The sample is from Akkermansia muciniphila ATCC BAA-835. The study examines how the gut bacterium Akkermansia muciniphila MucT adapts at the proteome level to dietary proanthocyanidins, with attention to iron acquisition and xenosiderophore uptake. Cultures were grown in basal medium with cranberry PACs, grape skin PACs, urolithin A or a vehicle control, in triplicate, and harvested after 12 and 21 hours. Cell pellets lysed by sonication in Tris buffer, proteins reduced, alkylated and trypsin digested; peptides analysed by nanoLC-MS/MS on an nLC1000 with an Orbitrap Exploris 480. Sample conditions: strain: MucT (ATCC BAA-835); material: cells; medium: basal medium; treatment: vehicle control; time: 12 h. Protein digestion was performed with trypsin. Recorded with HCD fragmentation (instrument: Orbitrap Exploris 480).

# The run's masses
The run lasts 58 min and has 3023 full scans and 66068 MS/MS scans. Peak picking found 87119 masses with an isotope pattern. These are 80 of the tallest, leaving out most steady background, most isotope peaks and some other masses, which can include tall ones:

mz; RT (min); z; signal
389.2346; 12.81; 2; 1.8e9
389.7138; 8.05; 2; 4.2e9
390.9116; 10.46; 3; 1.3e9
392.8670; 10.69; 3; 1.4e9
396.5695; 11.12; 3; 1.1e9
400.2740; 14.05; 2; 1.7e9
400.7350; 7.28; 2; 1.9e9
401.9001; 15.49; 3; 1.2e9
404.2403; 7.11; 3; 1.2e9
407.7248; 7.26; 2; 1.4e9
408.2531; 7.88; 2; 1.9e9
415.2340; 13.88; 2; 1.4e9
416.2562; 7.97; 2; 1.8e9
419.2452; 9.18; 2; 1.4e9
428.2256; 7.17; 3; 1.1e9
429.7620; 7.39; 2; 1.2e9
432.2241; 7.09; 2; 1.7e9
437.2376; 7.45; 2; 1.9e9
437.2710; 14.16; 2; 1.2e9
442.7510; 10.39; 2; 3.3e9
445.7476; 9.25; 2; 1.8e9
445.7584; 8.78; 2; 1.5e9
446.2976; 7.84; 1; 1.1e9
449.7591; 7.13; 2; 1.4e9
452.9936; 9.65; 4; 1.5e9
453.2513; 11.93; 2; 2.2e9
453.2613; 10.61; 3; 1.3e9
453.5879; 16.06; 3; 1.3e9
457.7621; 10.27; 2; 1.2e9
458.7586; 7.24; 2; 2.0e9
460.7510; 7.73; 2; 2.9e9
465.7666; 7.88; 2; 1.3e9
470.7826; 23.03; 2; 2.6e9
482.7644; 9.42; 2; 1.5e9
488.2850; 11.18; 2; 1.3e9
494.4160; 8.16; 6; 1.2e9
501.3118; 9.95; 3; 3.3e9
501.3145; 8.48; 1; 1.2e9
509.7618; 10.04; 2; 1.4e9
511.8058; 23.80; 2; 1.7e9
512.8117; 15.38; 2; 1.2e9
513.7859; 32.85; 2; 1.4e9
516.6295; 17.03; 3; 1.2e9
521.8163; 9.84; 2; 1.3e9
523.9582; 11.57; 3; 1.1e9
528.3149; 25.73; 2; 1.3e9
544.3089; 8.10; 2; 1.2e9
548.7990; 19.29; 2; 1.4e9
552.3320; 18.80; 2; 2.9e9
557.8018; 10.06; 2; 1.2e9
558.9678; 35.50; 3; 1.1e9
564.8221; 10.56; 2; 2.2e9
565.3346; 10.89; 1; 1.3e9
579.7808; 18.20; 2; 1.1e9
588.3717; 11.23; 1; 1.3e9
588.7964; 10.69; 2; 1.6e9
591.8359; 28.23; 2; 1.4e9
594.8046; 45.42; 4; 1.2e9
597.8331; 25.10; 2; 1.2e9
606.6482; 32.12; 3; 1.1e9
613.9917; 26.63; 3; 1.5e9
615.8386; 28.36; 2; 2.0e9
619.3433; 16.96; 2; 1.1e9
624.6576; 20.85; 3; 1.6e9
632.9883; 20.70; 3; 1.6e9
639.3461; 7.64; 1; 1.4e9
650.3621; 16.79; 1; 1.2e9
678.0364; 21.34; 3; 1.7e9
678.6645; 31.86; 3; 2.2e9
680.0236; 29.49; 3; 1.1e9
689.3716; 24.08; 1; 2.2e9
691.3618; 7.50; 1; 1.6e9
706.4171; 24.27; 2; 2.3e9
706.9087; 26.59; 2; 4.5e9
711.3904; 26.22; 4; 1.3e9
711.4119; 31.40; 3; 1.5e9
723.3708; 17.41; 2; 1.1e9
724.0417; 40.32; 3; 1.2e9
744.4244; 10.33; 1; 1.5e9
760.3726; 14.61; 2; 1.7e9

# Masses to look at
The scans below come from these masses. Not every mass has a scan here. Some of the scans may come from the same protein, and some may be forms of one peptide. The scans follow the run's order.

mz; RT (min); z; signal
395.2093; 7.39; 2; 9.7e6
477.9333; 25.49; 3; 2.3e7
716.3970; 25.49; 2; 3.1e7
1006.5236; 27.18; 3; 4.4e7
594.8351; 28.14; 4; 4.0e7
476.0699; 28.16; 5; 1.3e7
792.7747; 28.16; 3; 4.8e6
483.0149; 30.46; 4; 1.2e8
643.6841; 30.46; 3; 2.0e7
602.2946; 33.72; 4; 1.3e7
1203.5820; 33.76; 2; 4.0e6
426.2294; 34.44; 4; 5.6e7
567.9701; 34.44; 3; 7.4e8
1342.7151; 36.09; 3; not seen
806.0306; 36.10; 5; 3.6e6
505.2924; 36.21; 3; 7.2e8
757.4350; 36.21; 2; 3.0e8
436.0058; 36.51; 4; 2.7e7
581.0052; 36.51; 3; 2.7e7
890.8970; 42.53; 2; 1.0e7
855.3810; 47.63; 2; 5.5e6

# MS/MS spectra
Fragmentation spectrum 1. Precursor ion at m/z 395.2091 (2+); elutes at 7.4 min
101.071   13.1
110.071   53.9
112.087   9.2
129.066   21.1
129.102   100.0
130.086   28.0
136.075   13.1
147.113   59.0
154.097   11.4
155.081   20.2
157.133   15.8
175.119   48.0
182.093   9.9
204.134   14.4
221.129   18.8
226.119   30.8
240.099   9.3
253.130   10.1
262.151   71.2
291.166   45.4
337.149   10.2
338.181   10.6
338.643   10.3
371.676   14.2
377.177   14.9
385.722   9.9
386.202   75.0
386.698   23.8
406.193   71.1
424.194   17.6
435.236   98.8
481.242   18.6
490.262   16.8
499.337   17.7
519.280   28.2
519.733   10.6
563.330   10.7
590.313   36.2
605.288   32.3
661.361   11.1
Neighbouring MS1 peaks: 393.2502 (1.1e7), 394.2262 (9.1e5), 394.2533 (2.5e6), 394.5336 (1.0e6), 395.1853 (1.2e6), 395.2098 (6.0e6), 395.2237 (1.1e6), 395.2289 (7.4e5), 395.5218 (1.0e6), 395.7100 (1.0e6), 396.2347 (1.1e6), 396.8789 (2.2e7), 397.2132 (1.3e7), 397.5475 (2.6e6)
Proposed peptides:
1) QAAIDSGK	secure
Source protein: methylmalonyl-CoA mutase (Amuc_1983, B2UNS8)
Fragment matches: a1 at 101.071 | y1-H2O at 129.102 | y1-NH3 at 130.086 | y1 at 147.113 | b2-H2O at 182.093 | y2 at 204.134 | b3-H2O at 253.130 | y3 at 291.166 | precursor-H2O 2+ at 386.202 | precursor-NH3 2+ at 386.698 | y4 at 406.193 | b5-H2O at 481.242 | y5 at 519.280 | y6 at 590.313

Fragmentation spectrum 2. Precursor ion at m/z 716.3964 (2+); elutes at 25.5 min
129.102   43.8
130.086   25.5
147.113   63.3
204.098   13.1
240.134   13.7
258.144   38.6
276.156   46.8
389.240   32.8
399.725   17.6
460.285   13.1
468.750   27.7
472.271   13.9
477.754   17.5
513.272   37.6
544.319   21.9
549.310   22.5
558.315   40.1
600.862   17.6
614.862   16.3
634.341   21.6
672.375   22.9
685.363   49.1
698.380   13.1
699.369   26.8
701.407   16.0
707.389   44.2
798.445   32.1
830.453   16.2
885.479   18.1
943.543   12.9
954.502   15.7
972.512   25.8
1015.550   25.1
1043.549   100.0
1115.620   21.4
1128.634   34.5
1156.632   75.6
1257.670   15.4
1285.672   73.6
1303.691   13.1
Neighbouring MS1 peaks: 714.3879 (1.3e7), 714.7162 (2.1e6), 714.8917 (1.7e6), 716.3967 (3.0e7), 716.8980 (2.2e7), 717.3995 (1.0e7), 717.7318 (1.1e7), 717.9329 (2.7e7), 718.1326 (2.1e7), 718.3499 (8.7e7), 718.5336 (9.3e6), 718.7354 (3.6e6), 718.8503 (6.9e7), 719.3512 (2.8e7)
Proposed peptides:
1) ARASLGEISSALEK	secure
Source protein: methylmalonyl-CoA mutase (Amuc_1983, B2UNS8)
Fragment matches: y1-H2O at 129.102 | y1-NH3 at 130.086 | y1 at 147.113 | y2-H2O at 258.144 | y2 at 276.156 | y3 at 389.240 | b8 2+ at 399.725 | b10-H2O 2+ at 477.754 | b11-H2O 2+ at 513.272 | y6 at 634.341 | b7 at 685.363 | precursor-H2O 2+ at 707.389 | b8 at 798.445 | b9 at 885.479 | b10-H2O at 954.502 | b10 at 972.512 | a11 at 1015.550 | b11 at 1043.549 | a12 at 1128.634 | b12 at 1156.632 | b13 at 1285.672

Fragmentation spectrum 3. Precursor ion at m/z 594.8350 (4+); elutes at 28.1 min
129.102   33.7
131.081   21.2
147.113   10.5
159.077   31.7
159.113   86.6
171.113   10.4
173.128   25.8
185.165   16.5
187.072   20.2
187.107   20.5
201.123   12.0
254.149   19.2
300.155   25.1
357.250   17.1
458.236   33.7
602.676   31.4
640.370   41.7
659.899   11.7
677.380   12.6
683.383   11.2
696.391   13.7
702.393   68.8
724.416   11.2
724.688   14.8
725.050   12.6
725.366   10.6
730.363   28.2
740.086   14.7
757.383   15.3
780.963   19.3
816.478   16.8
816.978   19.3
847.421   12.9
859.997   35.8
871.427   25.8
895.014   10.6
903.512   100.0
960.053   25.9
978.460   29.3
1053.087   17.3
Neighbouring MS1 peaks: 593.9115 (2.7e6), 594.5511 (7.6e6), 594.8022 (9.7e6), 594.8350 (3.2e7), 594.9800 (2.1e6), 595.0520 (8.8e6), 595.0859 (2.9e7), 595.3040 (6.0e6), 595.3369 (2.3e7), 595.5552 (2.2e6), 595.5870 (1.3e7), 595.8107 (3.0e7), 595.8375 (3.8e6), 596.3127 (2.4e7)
Proposed peptides:
1) ASLGEISSALEKHFGRHKAPIK	secure
Source protein: methylmalonyl-CoA mutase (Amuc_1983, B2UNS8)
Fragment matches: y1-H2O at 129.102 | a2 at 131.081 | y1 at 147.113 | b2 at 159.077 | int. LG at 171.113 | int. SL-CO at 173.128 | int. GE at 187.072 | int. SL at 201.123 | b3-H2O at 254.149 | int. LGE at 300.155 | y3 at 357.250 | y16 3+ at 602.676 | y17 3+ at 640.370 | y11 2+ at 659.899 | y18 3+ at 683.383 | y19 3+ at 702.393 | y12 2+ at 724.416 | y20 3+ at 740.086 | y13 2+ at 780.963 | y14 2+ at 816.478 | y14 2+ isotope at 816.978 | y15 2+ at 859.997 | y16 2+ at 903.512 | y17 2+ at 960.053 | y19 2+ at 1053.087

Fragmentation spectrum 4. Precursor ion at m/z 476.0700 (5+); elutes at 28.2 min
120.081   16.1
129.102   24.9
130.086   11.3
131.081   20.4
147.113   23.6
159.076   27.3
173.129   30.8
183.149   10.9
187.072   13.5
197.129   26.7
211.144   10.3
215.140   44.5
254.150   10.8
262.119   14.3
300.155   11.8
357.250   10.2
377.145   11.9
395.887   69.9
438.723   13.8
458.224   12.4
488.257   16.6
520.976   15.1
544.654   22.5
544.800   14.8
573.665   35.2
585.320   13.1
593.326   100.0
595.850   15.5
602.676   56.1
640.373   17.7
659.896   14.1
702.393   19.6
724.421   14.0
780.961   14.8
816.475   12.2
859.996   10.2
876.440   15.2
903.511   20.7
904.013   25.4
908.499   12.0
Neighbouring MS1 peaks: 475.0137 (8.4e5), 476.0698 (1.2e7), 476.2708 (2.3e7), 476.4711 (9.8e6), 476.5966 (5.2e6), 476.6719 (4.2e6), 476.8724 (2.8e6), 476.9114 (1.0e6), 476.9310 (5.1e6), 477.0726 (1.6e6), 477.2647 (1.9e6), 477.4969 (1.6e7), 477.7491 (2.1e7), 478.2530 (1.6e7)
The same neutral mass as scan 3, in a different charge state and at about the same time. Shared peaks include scan 3's y12 2+, y13 2+, y14 2+, y15 2+, y16 2+, y16 3+, y17 3+ and y19 3+.
Proposed peptides:
1) ASLGEISSALEKHFGRHKAPIK	secure
Source protein: methylmalonyl-CoA mutase (Amuc_1983, B2UNS8)
Fragment matches: imm. F at 120.081 | y1-H2O at 129.102 | y1-NH3 at 130.086 | a2 at 131.081 | y1 at 147.113 | b2 at 159.076 | int. PI-CO at 183.149 | int. GE at 187.072 | int. PI at 211.144 | b3-H2O at 254.150 | int. LGE at 300.155 | y3 at 357.250 | b5 at 458.224 | y13 3+ at 520.976 | y14 3+ at 544.654 | y15 3+ at 573.665 | y10 2+ at 595.850 | y16 3+ at 602.676 | y17 3+ at 640.373 | y11 2+ at 659.896 | y19 3+ at 702.393 | y12 2+ at 724.421 | y13 2+ at 780.961 | y14 2+ at 816.475 | y15 2+ at 859.996 | y16 2+ at 903.511 | y16 2+ isotope at 904.013

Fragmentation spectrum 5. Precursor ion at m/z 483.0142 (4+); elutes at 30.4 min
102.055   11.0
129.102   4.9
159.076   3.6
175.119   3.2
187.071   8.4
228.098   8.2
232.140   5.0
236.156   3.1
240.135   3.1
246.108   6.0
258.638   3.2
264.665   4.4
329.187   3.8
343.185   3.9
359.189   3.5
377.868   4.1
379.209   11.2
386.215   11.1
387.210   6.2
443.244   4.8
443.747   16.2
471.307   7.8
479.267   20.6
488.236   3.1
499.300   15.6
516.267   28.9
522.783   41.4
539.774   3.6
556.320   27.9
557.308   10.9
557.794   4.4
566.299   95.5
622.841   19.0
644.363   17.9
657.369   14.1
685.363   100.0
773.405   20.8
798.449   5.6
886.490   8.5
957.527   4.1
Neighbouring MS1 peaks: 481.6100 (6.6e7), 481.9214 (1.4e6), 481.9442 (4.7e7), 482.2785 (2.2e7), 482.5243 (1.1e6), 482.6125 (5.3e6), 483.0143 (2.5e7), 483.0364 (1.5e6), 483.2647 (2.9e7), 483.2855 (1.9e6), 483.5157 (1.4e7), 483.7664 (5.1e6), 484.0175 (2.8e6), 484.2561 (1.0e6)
Compared with scan 2, this peptide measures about 497.25 Da heavier. The peaks in common include scan 2's b7 and b8. Shifted by that mass: that scan's y1 to 644.363 (y5 here), y2 to 773.405 (y6 here), y3 to 886.490 (y7 here).
Proposed peptides:
1) ARASLGEISSALEKHFGR	secure
Source protein: methylmalonyl-CoA mutase (Amuc_1983, B2UNS8)
Fragment matches: imm. E at 102.055 | int. AS at 159.076 | y1 at 175.119 | int. GE at 187.071 | int. SSA-H2O at 228.098 | y2 at 232.140 | int. SSA at 246.108 | y4 2+ at 258.638 | b7 2+ at 343.185 | y10 3+ at 377.868 | y3 at 379.209 | b4 at 386.215 | y6 2+ at 387.210 | b9 2+ at 443.244 | y7 2+ at 443.747 | a5 at 471.307 | y8 2+ at 479.267 | b5 at 499.300 | y4 at 516.267 | y9 2+ at 522.783 | b6 at 556.320 | y10 2+ at 566.299 | y11 2+ at 622.841 | y5 at 644.363 | a7 at 657.369 | b7 at 685.363 | y6 at 773.405 | b8 at 798.449 | y7 at 886.490 | y8 at 957.527

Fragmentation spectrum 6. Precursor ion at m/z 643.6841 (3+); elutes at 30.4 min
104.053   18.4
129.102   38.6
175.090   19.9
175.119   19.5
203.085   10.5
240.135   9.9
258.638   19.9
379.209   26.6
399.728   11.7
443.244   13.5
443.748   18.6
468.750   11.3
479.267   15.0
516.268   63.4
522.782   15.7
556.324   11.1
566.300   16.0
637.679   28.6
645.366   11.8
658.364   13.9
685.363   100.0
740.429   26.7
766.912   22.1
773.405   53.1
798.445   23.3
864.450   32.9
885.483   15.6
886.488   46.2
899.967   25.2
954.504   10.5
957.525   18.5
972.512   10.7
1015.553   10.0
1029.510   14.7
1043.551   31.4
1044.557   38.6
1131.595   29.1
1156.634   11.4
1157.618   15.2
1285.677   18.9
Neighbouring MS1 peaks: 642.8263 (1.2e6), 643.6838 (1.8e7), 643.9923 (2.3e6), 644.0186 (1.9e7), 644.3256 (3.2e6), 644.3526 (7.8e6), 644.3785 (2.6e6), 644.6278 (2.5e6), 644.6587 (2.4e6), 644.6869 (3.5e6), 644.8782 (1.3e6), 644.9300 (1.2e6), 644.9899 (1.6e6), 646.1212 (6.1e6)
The same neutral mass as scan 5, in a different charge state and at about the same time. The peaks in common include that scan's y4 2+, y6, y7, y7 2+, y8, y8 2+, y9 2+ and y10 2+.
Proposed peptides:
1) ARASLGEISSALEKHFGR	secure
Source protein: methylmalonyl-CoA mutase (Amuc_1983, B2UNS8)
Fragment matches: y1 at 175.119 | y4 2+ at 258.638 | y3 at 379.209 | b8 2+ at 399.728 | b9 2+ at 443.244 | y7 2+ at 443.748 | y8 2+ at 479.267 | y4 at 516.268 | y9 2+ at 522.782 | b6 at 556.324 | y10 2+ at 566.300 | precursor-H2O 3+ at 637.679 | b7 at 685.363 | b15-H2O 2+ at 766.912 | y6 at 773.405 | b8 at 798.445 | b9 at 885.483 | y7 at 886.488 | b10-H2O at 954.504 | y8 at 957.525 | b10 at 972.512 | a11 at 1015.553 | b11 at 1043.551 | y9 at 1044.557 | y10 at 1131.595 | b12 at 1156.634 | b13 at 1285.677

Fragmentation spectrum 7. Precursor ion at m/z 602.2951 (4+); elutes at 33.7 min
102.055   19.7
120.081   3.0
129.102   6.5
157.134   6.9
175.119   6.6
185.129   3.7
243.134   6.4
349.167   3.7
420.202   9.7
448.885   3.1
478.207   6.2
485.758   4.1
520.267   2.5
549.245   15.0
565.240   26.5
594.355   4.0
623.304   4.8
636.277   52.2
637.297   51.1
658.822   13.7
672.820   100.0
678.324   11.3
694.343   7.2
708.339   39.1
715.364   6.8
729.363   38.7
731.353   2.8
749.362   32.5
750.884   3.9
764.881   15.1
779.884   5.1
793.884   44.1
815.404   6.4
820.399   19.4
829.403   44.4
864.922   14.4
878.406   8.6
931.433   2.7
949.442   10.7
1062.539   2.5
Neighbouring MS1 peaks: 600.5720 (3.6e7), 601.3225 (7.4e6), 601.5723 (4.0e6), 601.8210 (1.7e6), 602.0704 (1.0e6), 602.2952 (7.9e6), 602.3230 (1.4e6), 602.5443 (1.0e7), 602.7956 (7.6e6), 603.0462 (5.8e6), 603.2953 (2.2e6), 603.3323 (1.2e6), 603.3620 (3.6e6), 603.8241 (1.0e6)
Proposed peptides:
1) LRAERDSAAC[Propionamide]EAALEALSECAR	uncertain
Source protein: methylmalonyl-CoA mutase (Amuc_1983, B2UNS8), if the peptide is right
Fragment matches: imm. E at 102.055 | int. AL-CO at 157.134 | y1 at 175.119 | int. AL at 185.129 | int. LE at 243.134 | y3 at 349.167 | b12 3+ at 448.885 | y4 at 478.207 | b9 2+ at 485.758 | y5 at 565.240 | b11 2+ at 637.297 | b12 2+ at 672.820 | y6 at 678.324 | b13 2+ at 708.339 | y7-H2O at 731.353 | y7 at 749.362 | b14 2+ at 764.881 | b15-H2O 2+ at 820.399 | b15 2+ at 829.403 | b16 2+ at 864.922 | y8 at 878.406

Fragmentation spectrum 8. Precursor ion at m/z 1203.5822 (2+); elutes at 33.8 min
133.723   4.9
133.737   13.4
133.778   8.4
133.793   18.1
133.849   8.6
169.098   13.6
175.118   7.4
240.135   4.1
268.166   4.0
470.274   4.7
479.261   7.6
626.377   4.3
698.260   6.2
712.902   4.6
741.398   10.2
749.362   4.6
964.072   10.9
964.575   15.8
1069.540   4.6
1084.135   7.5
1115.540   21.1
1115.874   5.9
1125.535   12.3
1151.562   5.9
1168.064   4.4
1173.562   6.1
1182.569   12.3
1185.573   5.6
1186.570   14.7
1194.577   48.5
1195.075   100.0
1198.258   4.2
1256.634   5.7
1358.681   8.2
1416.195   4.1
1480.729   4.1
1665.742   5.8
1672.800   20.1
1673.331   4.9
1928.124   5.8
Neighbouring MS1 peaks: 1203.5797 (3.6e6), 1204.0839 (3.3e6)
Proposed peptides:
1) LRAERDSAAC[Propionamide]EAALEALSECAR	outside chance
Source protein: methylmalonyl-CoA mutase (Amuc_1983, B2UNS8), if the peptide is right
Fragment matches: y1 at 175.118 | b4 at 470.274 | b5 at 626.377 | b6 at 741.398 | y7 at 749.362 | y11-H2O at 1115.540 | precursor-H2O 2+ at 1194.577 | precursor-NH3 2+ at 1195.075 | y16 at 1665.742

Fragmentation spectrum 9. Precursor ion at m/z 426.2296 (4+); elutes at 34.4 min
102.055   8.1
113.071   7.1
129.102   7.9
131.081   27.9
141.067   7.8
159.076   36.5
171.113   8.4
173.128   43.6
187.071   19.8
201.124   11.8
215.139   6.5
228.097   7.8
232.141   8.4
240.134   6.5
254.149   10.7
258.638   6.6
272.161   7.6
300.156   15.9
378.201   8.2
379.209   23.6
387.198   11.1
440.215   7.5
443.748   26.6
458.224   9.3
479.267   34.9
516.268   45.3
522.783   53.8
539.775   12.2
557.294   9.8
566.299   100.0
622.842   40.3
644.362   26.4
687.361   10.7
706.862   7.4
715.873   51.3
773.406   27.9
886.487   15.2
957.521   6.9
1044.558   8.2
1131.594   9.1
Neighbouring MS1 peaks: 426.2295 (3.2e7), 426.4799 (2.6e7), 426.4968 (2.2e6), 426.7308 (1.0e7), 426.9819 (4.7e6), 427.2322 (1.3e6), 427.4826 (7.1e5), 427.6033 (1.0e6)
Against scan 5, the neutral mass is about 227.14 Da lighter. Recurring here: scan 5's y6, y7, y7 2+, y8, y8 2+, y9 2+, y10 2+ and y11 2+. Moved by the same mass: that scan's b4 to 159.076 (b2 here), b5 to 272.161 (b3 here), b7 to 458.224 (b5 here).
Proposed peptides:
1) ASLGEISSALEKHFGR	secure
Source protein: methylmalonyl-CoA mutase (Amuc_1983, B2UNS8)
Fragment matches: imm. E at 102.055 | a2 at 131.081 | b2-H2O at 141.067 | b2 at 159.076 | int. LG at 171.113 | int. SL-CO at 173.128 | int. GE at 187.071 | int. SL at 201.124 | y2 at 232.141 | b3-H2O at 254.149 | y4 2+ at 258.638 | b3 at 272.161 | int. LGE at 300.156 | y6-H2O 2+ at 378.201 | y3 at 379.209 | b5-H2O at 440.215 | y7 2+ at 443.748 | b5 at 458.224 | y8 2+ at 479.267 | y4 at 516.268 | y9 2+ at 522.783 | y10-H2O 2+ at 557.294 | y10 2+ at 566.299 | y11 2+ at 622.842 | y5 at 644.362 | y12 2+ at 687.361 | y13-H2O 2+ at 706.862 | y13 2+ at 715.873 | y6 at 773.406 | y7 at 886.487 | y8 at 957.521 | y9 at 1044.558 | y10 at 1131.594

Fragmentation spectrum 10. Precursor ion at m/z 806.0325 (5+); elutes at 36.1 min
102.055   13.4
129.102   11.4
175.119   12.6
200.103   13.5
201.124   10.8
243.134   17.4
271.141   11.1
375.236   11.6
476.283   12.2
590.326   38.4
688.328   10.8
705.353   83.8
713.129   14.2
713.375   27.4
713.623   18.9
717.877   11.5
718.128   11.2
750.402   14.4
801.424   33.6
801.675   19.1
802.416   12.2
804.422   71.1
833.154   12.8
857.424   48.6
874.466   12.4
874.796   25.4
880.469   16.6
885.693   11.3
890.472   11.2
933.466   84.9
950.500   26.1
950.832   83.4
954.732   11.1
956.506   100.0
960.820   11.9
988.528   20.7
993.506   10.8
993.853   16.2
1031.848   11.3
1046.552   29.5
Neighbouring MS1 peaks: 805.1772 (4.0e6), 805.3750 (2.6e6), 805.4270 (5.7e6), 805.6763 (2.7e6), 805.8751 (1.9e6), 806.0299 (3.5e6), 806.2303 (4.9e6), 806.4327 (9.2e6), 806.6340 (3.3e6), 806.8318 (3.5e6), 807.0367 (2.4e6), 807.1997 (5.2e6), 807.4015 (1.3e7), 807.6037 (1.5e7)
Proposed peptides:
1) QAAIDSGKEPIIGVNKYRLEQEAQIDILEVDNTTVR	probable
Source protein: methylmalonyl-CoA mutase (Amuc_1983, B2UNS8)
Fragment matches: imm. E at 102.055 | y1 at 175.119 | b2 at 200.103 | int. TV at 201.124 | int. LE at 243.134 | b3 at 271.141 | y3 at 375.236 | y4 at 476.283 | y5 at 590.326 | y6-NH3 at 688.328 | y6 at 705.353 | y20 3+ at 802.416 | y7 at 804.422 | b24 3+ at 880.469 | y8 at 933.466 | b26 3+ at 956.506 | y9 at 1046.552

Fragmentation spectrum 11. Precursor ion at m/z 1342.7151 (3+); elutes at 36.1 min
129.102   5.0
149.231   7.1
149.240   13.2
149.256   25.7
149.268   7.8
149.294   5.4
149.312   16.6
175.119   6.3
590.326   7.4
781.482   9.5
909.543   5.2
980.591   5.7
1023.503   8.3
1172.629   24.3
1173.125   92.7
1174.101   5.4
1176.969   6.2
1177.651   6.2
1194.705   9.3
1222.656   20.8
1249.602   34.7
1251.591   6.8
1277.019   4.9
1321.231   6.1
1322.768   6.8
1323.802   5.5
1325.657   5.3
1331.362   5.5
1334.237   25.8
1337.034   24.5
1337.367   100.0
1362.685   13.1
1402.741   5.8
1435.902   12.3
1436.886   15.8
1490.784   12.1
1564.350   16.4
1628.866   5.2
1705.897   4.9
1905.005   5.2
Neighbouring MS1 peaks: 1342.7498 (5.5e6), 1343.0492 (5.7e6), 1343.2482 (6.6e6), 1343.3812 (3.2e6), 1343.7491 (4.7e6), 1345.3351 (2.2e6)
Proposed peptides:
1) QAAIDSGKEPIIGVNKYRLEQEAQIDILEVDNTTVR	uncertain
Source protein: methylmalonyl-CoA mutase (Amuc_1983, B2UNS8), if the peptide is right
Fragment matches: y1 at 175.119 | y5 at 590.326 | precursor-NH3 3+ at 1337.034 | precursor-NH3 3+ isotope at 1337.367 | b27 2+ at 1490.784 | y34-H2O 2+ at 1905.005
Apparently also in the isolation window: LKVPTLEGAATIKLPEGTQNGMIFR, 2+, precursor 1342.75. Ions: b7 at 781.482 | b9 at 909.543 | y9 at 1023.503 | b12 at 1194.705 | y11 at 1249.602 | y12 at 1362.685

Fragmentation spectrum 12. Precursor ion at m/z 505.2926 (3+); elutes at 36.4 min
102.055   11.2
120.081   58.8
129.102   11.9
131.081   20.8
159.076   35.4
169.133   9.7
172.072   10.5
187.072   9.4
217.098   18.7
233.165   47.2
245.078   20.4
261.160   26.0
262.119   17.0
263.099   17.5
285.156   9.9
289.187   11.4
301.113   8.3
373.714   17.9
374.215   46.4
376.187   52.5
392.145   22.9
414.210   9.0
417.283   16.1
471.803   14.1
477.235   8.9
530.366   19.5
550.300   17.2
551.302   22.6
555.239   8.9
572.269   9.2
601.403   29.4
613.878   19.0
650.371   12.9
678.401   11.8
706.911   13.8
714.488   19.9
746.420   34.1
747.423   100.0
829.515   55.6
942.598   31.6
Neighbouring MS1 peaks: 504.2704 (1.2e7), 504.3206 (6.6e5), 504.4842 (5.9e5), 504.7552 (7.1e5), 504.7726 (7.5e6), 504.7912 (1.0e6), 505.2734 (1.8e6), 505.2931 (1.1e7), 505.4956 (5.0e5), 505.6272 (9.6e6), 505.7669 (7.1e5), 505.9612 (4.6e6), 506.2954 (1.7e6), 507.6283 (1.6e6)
Proposed peptides:
1) TGEGNLLDLAIKAAK	secure
Source protein: methylmalonyl-CoA mutase (Amuc_1983, B2UNS8)
Fragment matches: imm. E at 102.055 | y1-H2O at 129.102 | a2 at 131.081 | b2 at 159.076 | int. GNL at 285.156 | y3 at 289.187 | int. EGN at 301.113 | y4 at 417.283 | y9 2+ at 471.803 | y5 at 530.366 | b6-NH3 at 555.239 | b6 at 572.269 | y6 at 601.403 | y12 2+ at 613.878 | y13 2+ at 678.401 | y14 2+ at 706.911 | y7 at 714.488 | y8 at 829.515 | y9 at 942.598

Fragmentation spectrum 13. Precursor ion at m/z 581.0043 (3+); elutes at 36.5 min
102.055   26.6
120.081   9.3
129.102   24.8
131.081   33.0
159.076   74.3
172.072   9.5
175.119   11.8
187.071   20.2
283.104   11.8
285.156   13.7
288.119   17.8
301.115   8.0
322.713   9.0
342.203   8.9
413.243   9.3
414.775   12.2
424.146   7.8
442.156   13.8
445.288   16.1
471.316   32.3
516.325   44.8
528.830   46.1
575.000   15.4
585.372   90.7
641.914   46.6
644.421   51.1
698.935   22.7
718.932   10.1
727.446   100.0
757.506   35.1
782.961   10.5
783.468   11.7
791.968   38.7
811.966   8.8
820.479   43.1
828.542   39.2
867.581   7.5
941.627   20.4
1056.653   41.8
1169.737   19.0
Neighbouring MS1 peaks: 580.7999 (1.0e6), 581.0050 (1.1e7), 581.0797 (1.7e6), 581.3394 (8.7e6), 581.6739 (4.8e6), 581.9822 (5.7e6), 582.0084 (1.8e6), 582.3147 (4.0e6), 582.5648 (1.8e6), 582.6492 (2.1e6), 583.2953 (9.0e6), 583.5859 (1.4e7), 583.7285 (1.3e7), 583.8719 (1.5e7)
Relative to scan 12, this peptide measures about 227.14 Da heavier. Shared peaks include scan 12's b2. Shifted by that mass: scan 12's y3 to 516.325 (y5 here), y4 to 644.421 (y6 here), y5 to 757.506 (y7 here), y6 to 828.542 (y8 here), y7 to 941.627 (y9 here).
Proposed peptides:
1) TGEGNLLDLAIKAAKAR	secure
Source protein: methylmalonyl-CoA mutase (Amuc_1983, B2UNS8)
Fragment matches: imm. E at 102.055 | a2 at 131.081 | b2 at 159.076 | int. GN at 172.072 | y1 at 175.119 | int. GE at 187.071 | int. EGN-H2O at 283.104 | int. GNL at 285.156 | b3 at 288.119 | int. EGN at 301.115 | y6 2+ at 322.713 | int. LLD at 342.203 | int. LDLA at 413.243 | y8 2+ at 414.775 | b5-NH3 at 442.156 | y4 at 445.288 | y9 2+ at 471.316 | y5 at 516.325 | y10 2+ at 528.830 | precursor-H2O 3+ at 575.000 | y11 2+ at 585.372 | y12 2+ at 641.914 | y6 at 644.421 | y13 2+ at 698.935 | y14-NH3 2+ at 718.932 | y14 2+ at 727.446 | y7 at 757.506 | y15-H2O 2+ at 782.961 | y15-H2O 2+ isotope at 783.468 | y15 2+ at 791.968 | y16-NH3 2+ at 811.966 | y16 2+ at 820.479 | y8 at 828.542 | y9 at 941.627 | y10 at 1056.653 | y11 at 1169.737

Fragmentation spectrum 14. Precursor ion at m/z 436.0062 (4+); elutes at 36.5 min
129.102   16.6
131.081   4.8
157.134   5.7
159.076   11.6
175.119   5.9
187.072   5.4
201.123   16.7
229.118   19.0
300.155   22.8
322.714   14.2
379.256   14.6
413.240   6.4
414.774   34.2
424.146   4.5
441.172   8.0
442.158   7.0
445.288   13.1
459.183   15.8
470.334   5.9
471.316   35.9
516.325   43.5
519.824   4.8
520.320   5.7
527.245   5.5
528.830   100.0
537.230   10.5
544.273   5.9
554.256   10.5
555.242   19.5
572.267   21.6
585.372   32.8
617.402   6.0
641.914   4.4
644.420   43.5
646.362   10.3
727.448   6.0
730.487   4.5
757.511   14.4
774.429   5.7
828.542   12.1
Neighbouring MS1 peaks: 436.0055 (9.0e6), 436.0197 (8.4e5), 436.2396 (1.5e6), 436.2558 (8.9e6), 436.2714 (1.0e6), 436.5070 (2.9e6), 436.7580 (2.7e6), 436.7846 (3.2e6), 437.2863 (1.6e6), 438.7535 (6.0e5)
Same neutral mass as scan 13, at another charge and at about the same time. Shared peaks include that scan's y7, y8, y8 2+, y9 2+, y10 2+, y11 2+, y12 2+ and y14 2+.
Proposed peptides:
1) TGEGNLLDLAIKAAKAR	secure
Source protein: methylmalonyl-CoA mutase (Amuc_1983, B2UNS8)
Fragment matches: a2 at 131.081 | b2 at 159.076 | y1 at 175.119 | int. GE at 187.072 | int. LD-CO at 201.123 | int. LD at 229.118 | int. DLA at 300.155 | y6 2+ at 322.714 | y7 2+ at 379.256 | int. LDLA at 413.240 | y8 2+ at 414.774 | b5-H2O at 441.172 | b5-NH3 at 442.158 | y4 at 445.288 | b5 at 459.183 | y9 2+ at 471.316 | y5 at 516.325 | y10-H2O 2+ at 519.824 | y10-NH3 2+ at 520.320 | y10 2+ at 528.830 | a6 at 544.273 | b6-H2O at 554.256 | b6-NH3 at 555.242 | b6 at 572.267 | y11 2+ at 585.372 | y12 2+ at 641.914 | y6 at 644.420 | y14 2+ at 727.448 | y7 at 757.511 | y8 at 828.542

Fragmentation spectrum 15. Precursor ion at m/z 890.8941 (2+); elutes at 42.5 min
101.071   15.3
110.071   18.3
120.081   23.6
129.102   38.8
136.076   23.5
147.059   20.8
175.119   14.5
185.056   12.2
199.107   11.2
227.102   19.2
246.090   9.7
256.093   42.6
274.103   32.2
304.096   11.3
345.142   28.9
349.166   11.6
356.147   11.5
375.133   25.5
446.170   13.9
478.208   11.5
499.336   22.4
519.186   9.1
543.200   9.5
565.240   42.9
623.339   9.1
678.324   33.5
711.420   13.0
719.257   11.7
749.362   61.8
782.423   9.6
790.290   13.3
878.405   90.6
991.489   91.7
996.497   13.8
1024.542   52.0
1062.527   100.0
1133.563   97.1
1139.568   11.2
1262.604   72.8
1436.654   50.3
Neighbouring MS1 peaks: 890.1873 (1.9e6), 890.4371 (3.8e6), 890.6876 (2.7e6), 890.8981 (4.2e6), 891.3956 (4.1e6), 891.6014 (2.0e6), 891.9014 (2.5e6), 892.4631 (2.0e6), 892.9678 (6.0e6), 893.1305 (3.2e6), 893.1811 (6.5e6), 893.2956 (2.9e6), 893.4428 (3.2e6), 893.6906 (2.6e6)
Proposed peptides:
1) DSAAC[Propionamide]EAALEALSECAR	favoured
Source protein: methylmalonyl-CoA mutase (Amuc_1983, B2UNS8), if the peptide is right
Fragment matches: y1 at 175.119 | b2-H2O at 185.056 | int. AC[Propionamide] at 246.090 | b3-H2O at 256.093 | b3 at 274.103 | int. C[Propionamide]E at 304.096 | b4 at 345.142 | y3 at 349.166 | int. AC[Propionamide]E at 375.133 | int. AAC[Propionamide]E at 446.170 | y4 at 478.208 | b5 at 519.186 | y5 at 565.240 | y6 at 678.324 | y7 at 749.362 | y8 at 878.405 | y9 at 991.489 | y10 at 1062.527 | y11 at 1133.563 | y12 at 1262.604 | y13 at 1436.654

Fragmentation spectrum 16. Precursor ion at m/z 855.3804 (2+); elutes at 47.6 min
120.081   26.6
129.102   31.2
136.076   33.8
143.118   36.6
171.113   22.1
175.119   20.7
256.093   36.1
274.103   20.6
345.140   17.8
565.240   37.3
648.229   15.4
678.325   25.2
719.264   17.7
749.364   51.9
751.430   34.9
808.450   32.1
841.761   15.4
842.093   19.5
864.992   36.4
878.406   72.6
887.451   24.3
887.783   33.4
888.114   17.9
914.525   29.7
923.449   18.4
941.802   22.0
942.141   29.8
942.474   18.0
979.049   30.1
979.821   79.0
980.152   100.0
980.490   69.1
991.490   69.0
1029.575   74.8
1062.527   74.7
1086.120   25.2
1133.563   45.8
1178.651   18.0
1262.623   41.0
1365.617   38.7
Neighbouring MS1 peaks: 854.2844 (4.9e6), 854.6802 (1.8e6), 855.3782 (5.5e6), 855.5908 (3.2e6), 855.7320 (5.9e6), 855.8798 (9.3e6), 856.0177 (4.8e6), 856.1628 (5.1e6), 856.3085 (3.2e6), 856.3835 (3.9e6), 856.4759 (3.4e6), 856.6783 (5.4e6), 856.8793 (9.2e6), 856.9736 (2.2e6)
Proposed peptides:
1) DSAACEAALEALSECAR	secure
Source protein: methylmalonyl-CoA mutase (Amuc_1983, B2UNS8)
Fragment matches: y1 at 175.119 | b3-H2O at 256.093 | b3 at 274.103 | b4 at 345.140 | y5 at 565.240 | b7 at 648.229 | y6 at 678.325 | b8 at 719.264 | y7 at 749.364 | y8 at 878.406 | y9 at 991.490 | y10 at 1062.527 | y11 at 1133.563 | y13 at 1365.617

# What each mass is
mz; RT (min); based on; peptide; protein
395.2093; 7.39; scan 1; QAAIDSGK; methylmalonyl-CoA mutase (B2UNS8)
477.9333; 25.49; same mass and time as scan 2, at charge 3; ARASLGEISSALEK; methylmalonyl-CoA mutase (B2UNS8)
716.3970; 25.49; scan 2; ARASLGEISSALEK; methylmalonyl-CoA mutase (B2UNS8)
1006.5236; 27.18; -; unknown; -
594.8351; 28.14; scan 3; ASLGEISSALEKHFGRHKAPIK; methylmalonyl-CoA mutase (B2UNS8)
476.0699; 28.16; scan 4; ASLGEISSALEKHFGRHKAPIK; methylmalonyl-CoA mutase (B2UNS8)
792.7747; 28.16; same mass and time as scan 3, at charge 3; ASLGEISSALEKHFGRHKAPIK; methylmalonyl-CoA mutase (B2UNS8)
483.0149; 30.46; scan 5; ARASLGEISSALEKHFGR; methylmalonyl-CoA mutase (B2UNS8)
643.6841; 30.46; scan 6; ARASLGEISSALEKHFGR; methylmalonyl-CoA mutase (B2UNS8)
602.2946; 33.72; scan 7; LRAERDSAAC[Propionamide]EAALEALSECAR (uncertain); methylmalonyl-CoA mutase (B2UNS8), if the peptide is right
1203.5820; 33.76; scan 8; LRAERDSAAC[Propionamide]EAALEALSECAR (only a guess); methylmalonyl-CoA mutase (B2UNS8), if the peptide is right
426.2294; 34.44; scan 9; ASLGEISSALEKHFGR; methylmalonyl-CoA mutase (B2UNS8)
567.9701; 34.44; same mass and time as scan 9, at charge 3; ASLGEISSALEKHFGR; methylmalonyl-CoA mutase (B2UNS8)
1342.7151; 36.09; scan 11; QAAIDSGKEPIIGVNKYRLEQEAQIDILEVDNTTVR (uncertain); methylmalonyl-CoA mutase (B2UNS8), if the peptide is right
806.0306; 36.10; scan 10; QAAIDSGKEPIIGVNKYRLEQEAQIDILEVDNTTVR; methylmalonyl-CoA mutase (B2UNS8)
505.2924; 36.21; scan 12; TGEGNLLDLAIKAAK; methylmalonyl-CoA mutase (B2UNS8)
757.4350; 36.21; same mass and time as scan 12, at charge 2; TGEGNLLDLAIKAAK; methylmalonyl-CoA mutase (B2UNS8)
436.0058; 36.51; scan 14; TGEGNLLDLAIKAAKAR; methylmalonyl-CoA mutase (B2UNS8)
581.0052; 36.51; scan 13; TGEGNLLDLAIKAAKAR; methylmalonyl-CoA mutase (B2UNS8)
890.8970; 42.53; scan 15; DSAAC[Propionamide]EAALEALSECAR (uncertain); methylmalonyl-CoA mutase (B2UNS8), if the peptide is right
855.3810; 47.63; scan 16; DSAACEAALEALSECAR; methylmalonyl-CoA mutase (B2UNS8)

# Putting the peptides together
- Scans 1, 2, 3, 4, 5, 6, 9, 10, 12, 13, 14 and 16: 9 peptides of methylmalonyl-CoA mutase (Amuc_1983, B2UNS8). These scans cover residues 445-480 and 495-550 of its 714 residues. Scans 7, 8, 11 and 15 may belong here too.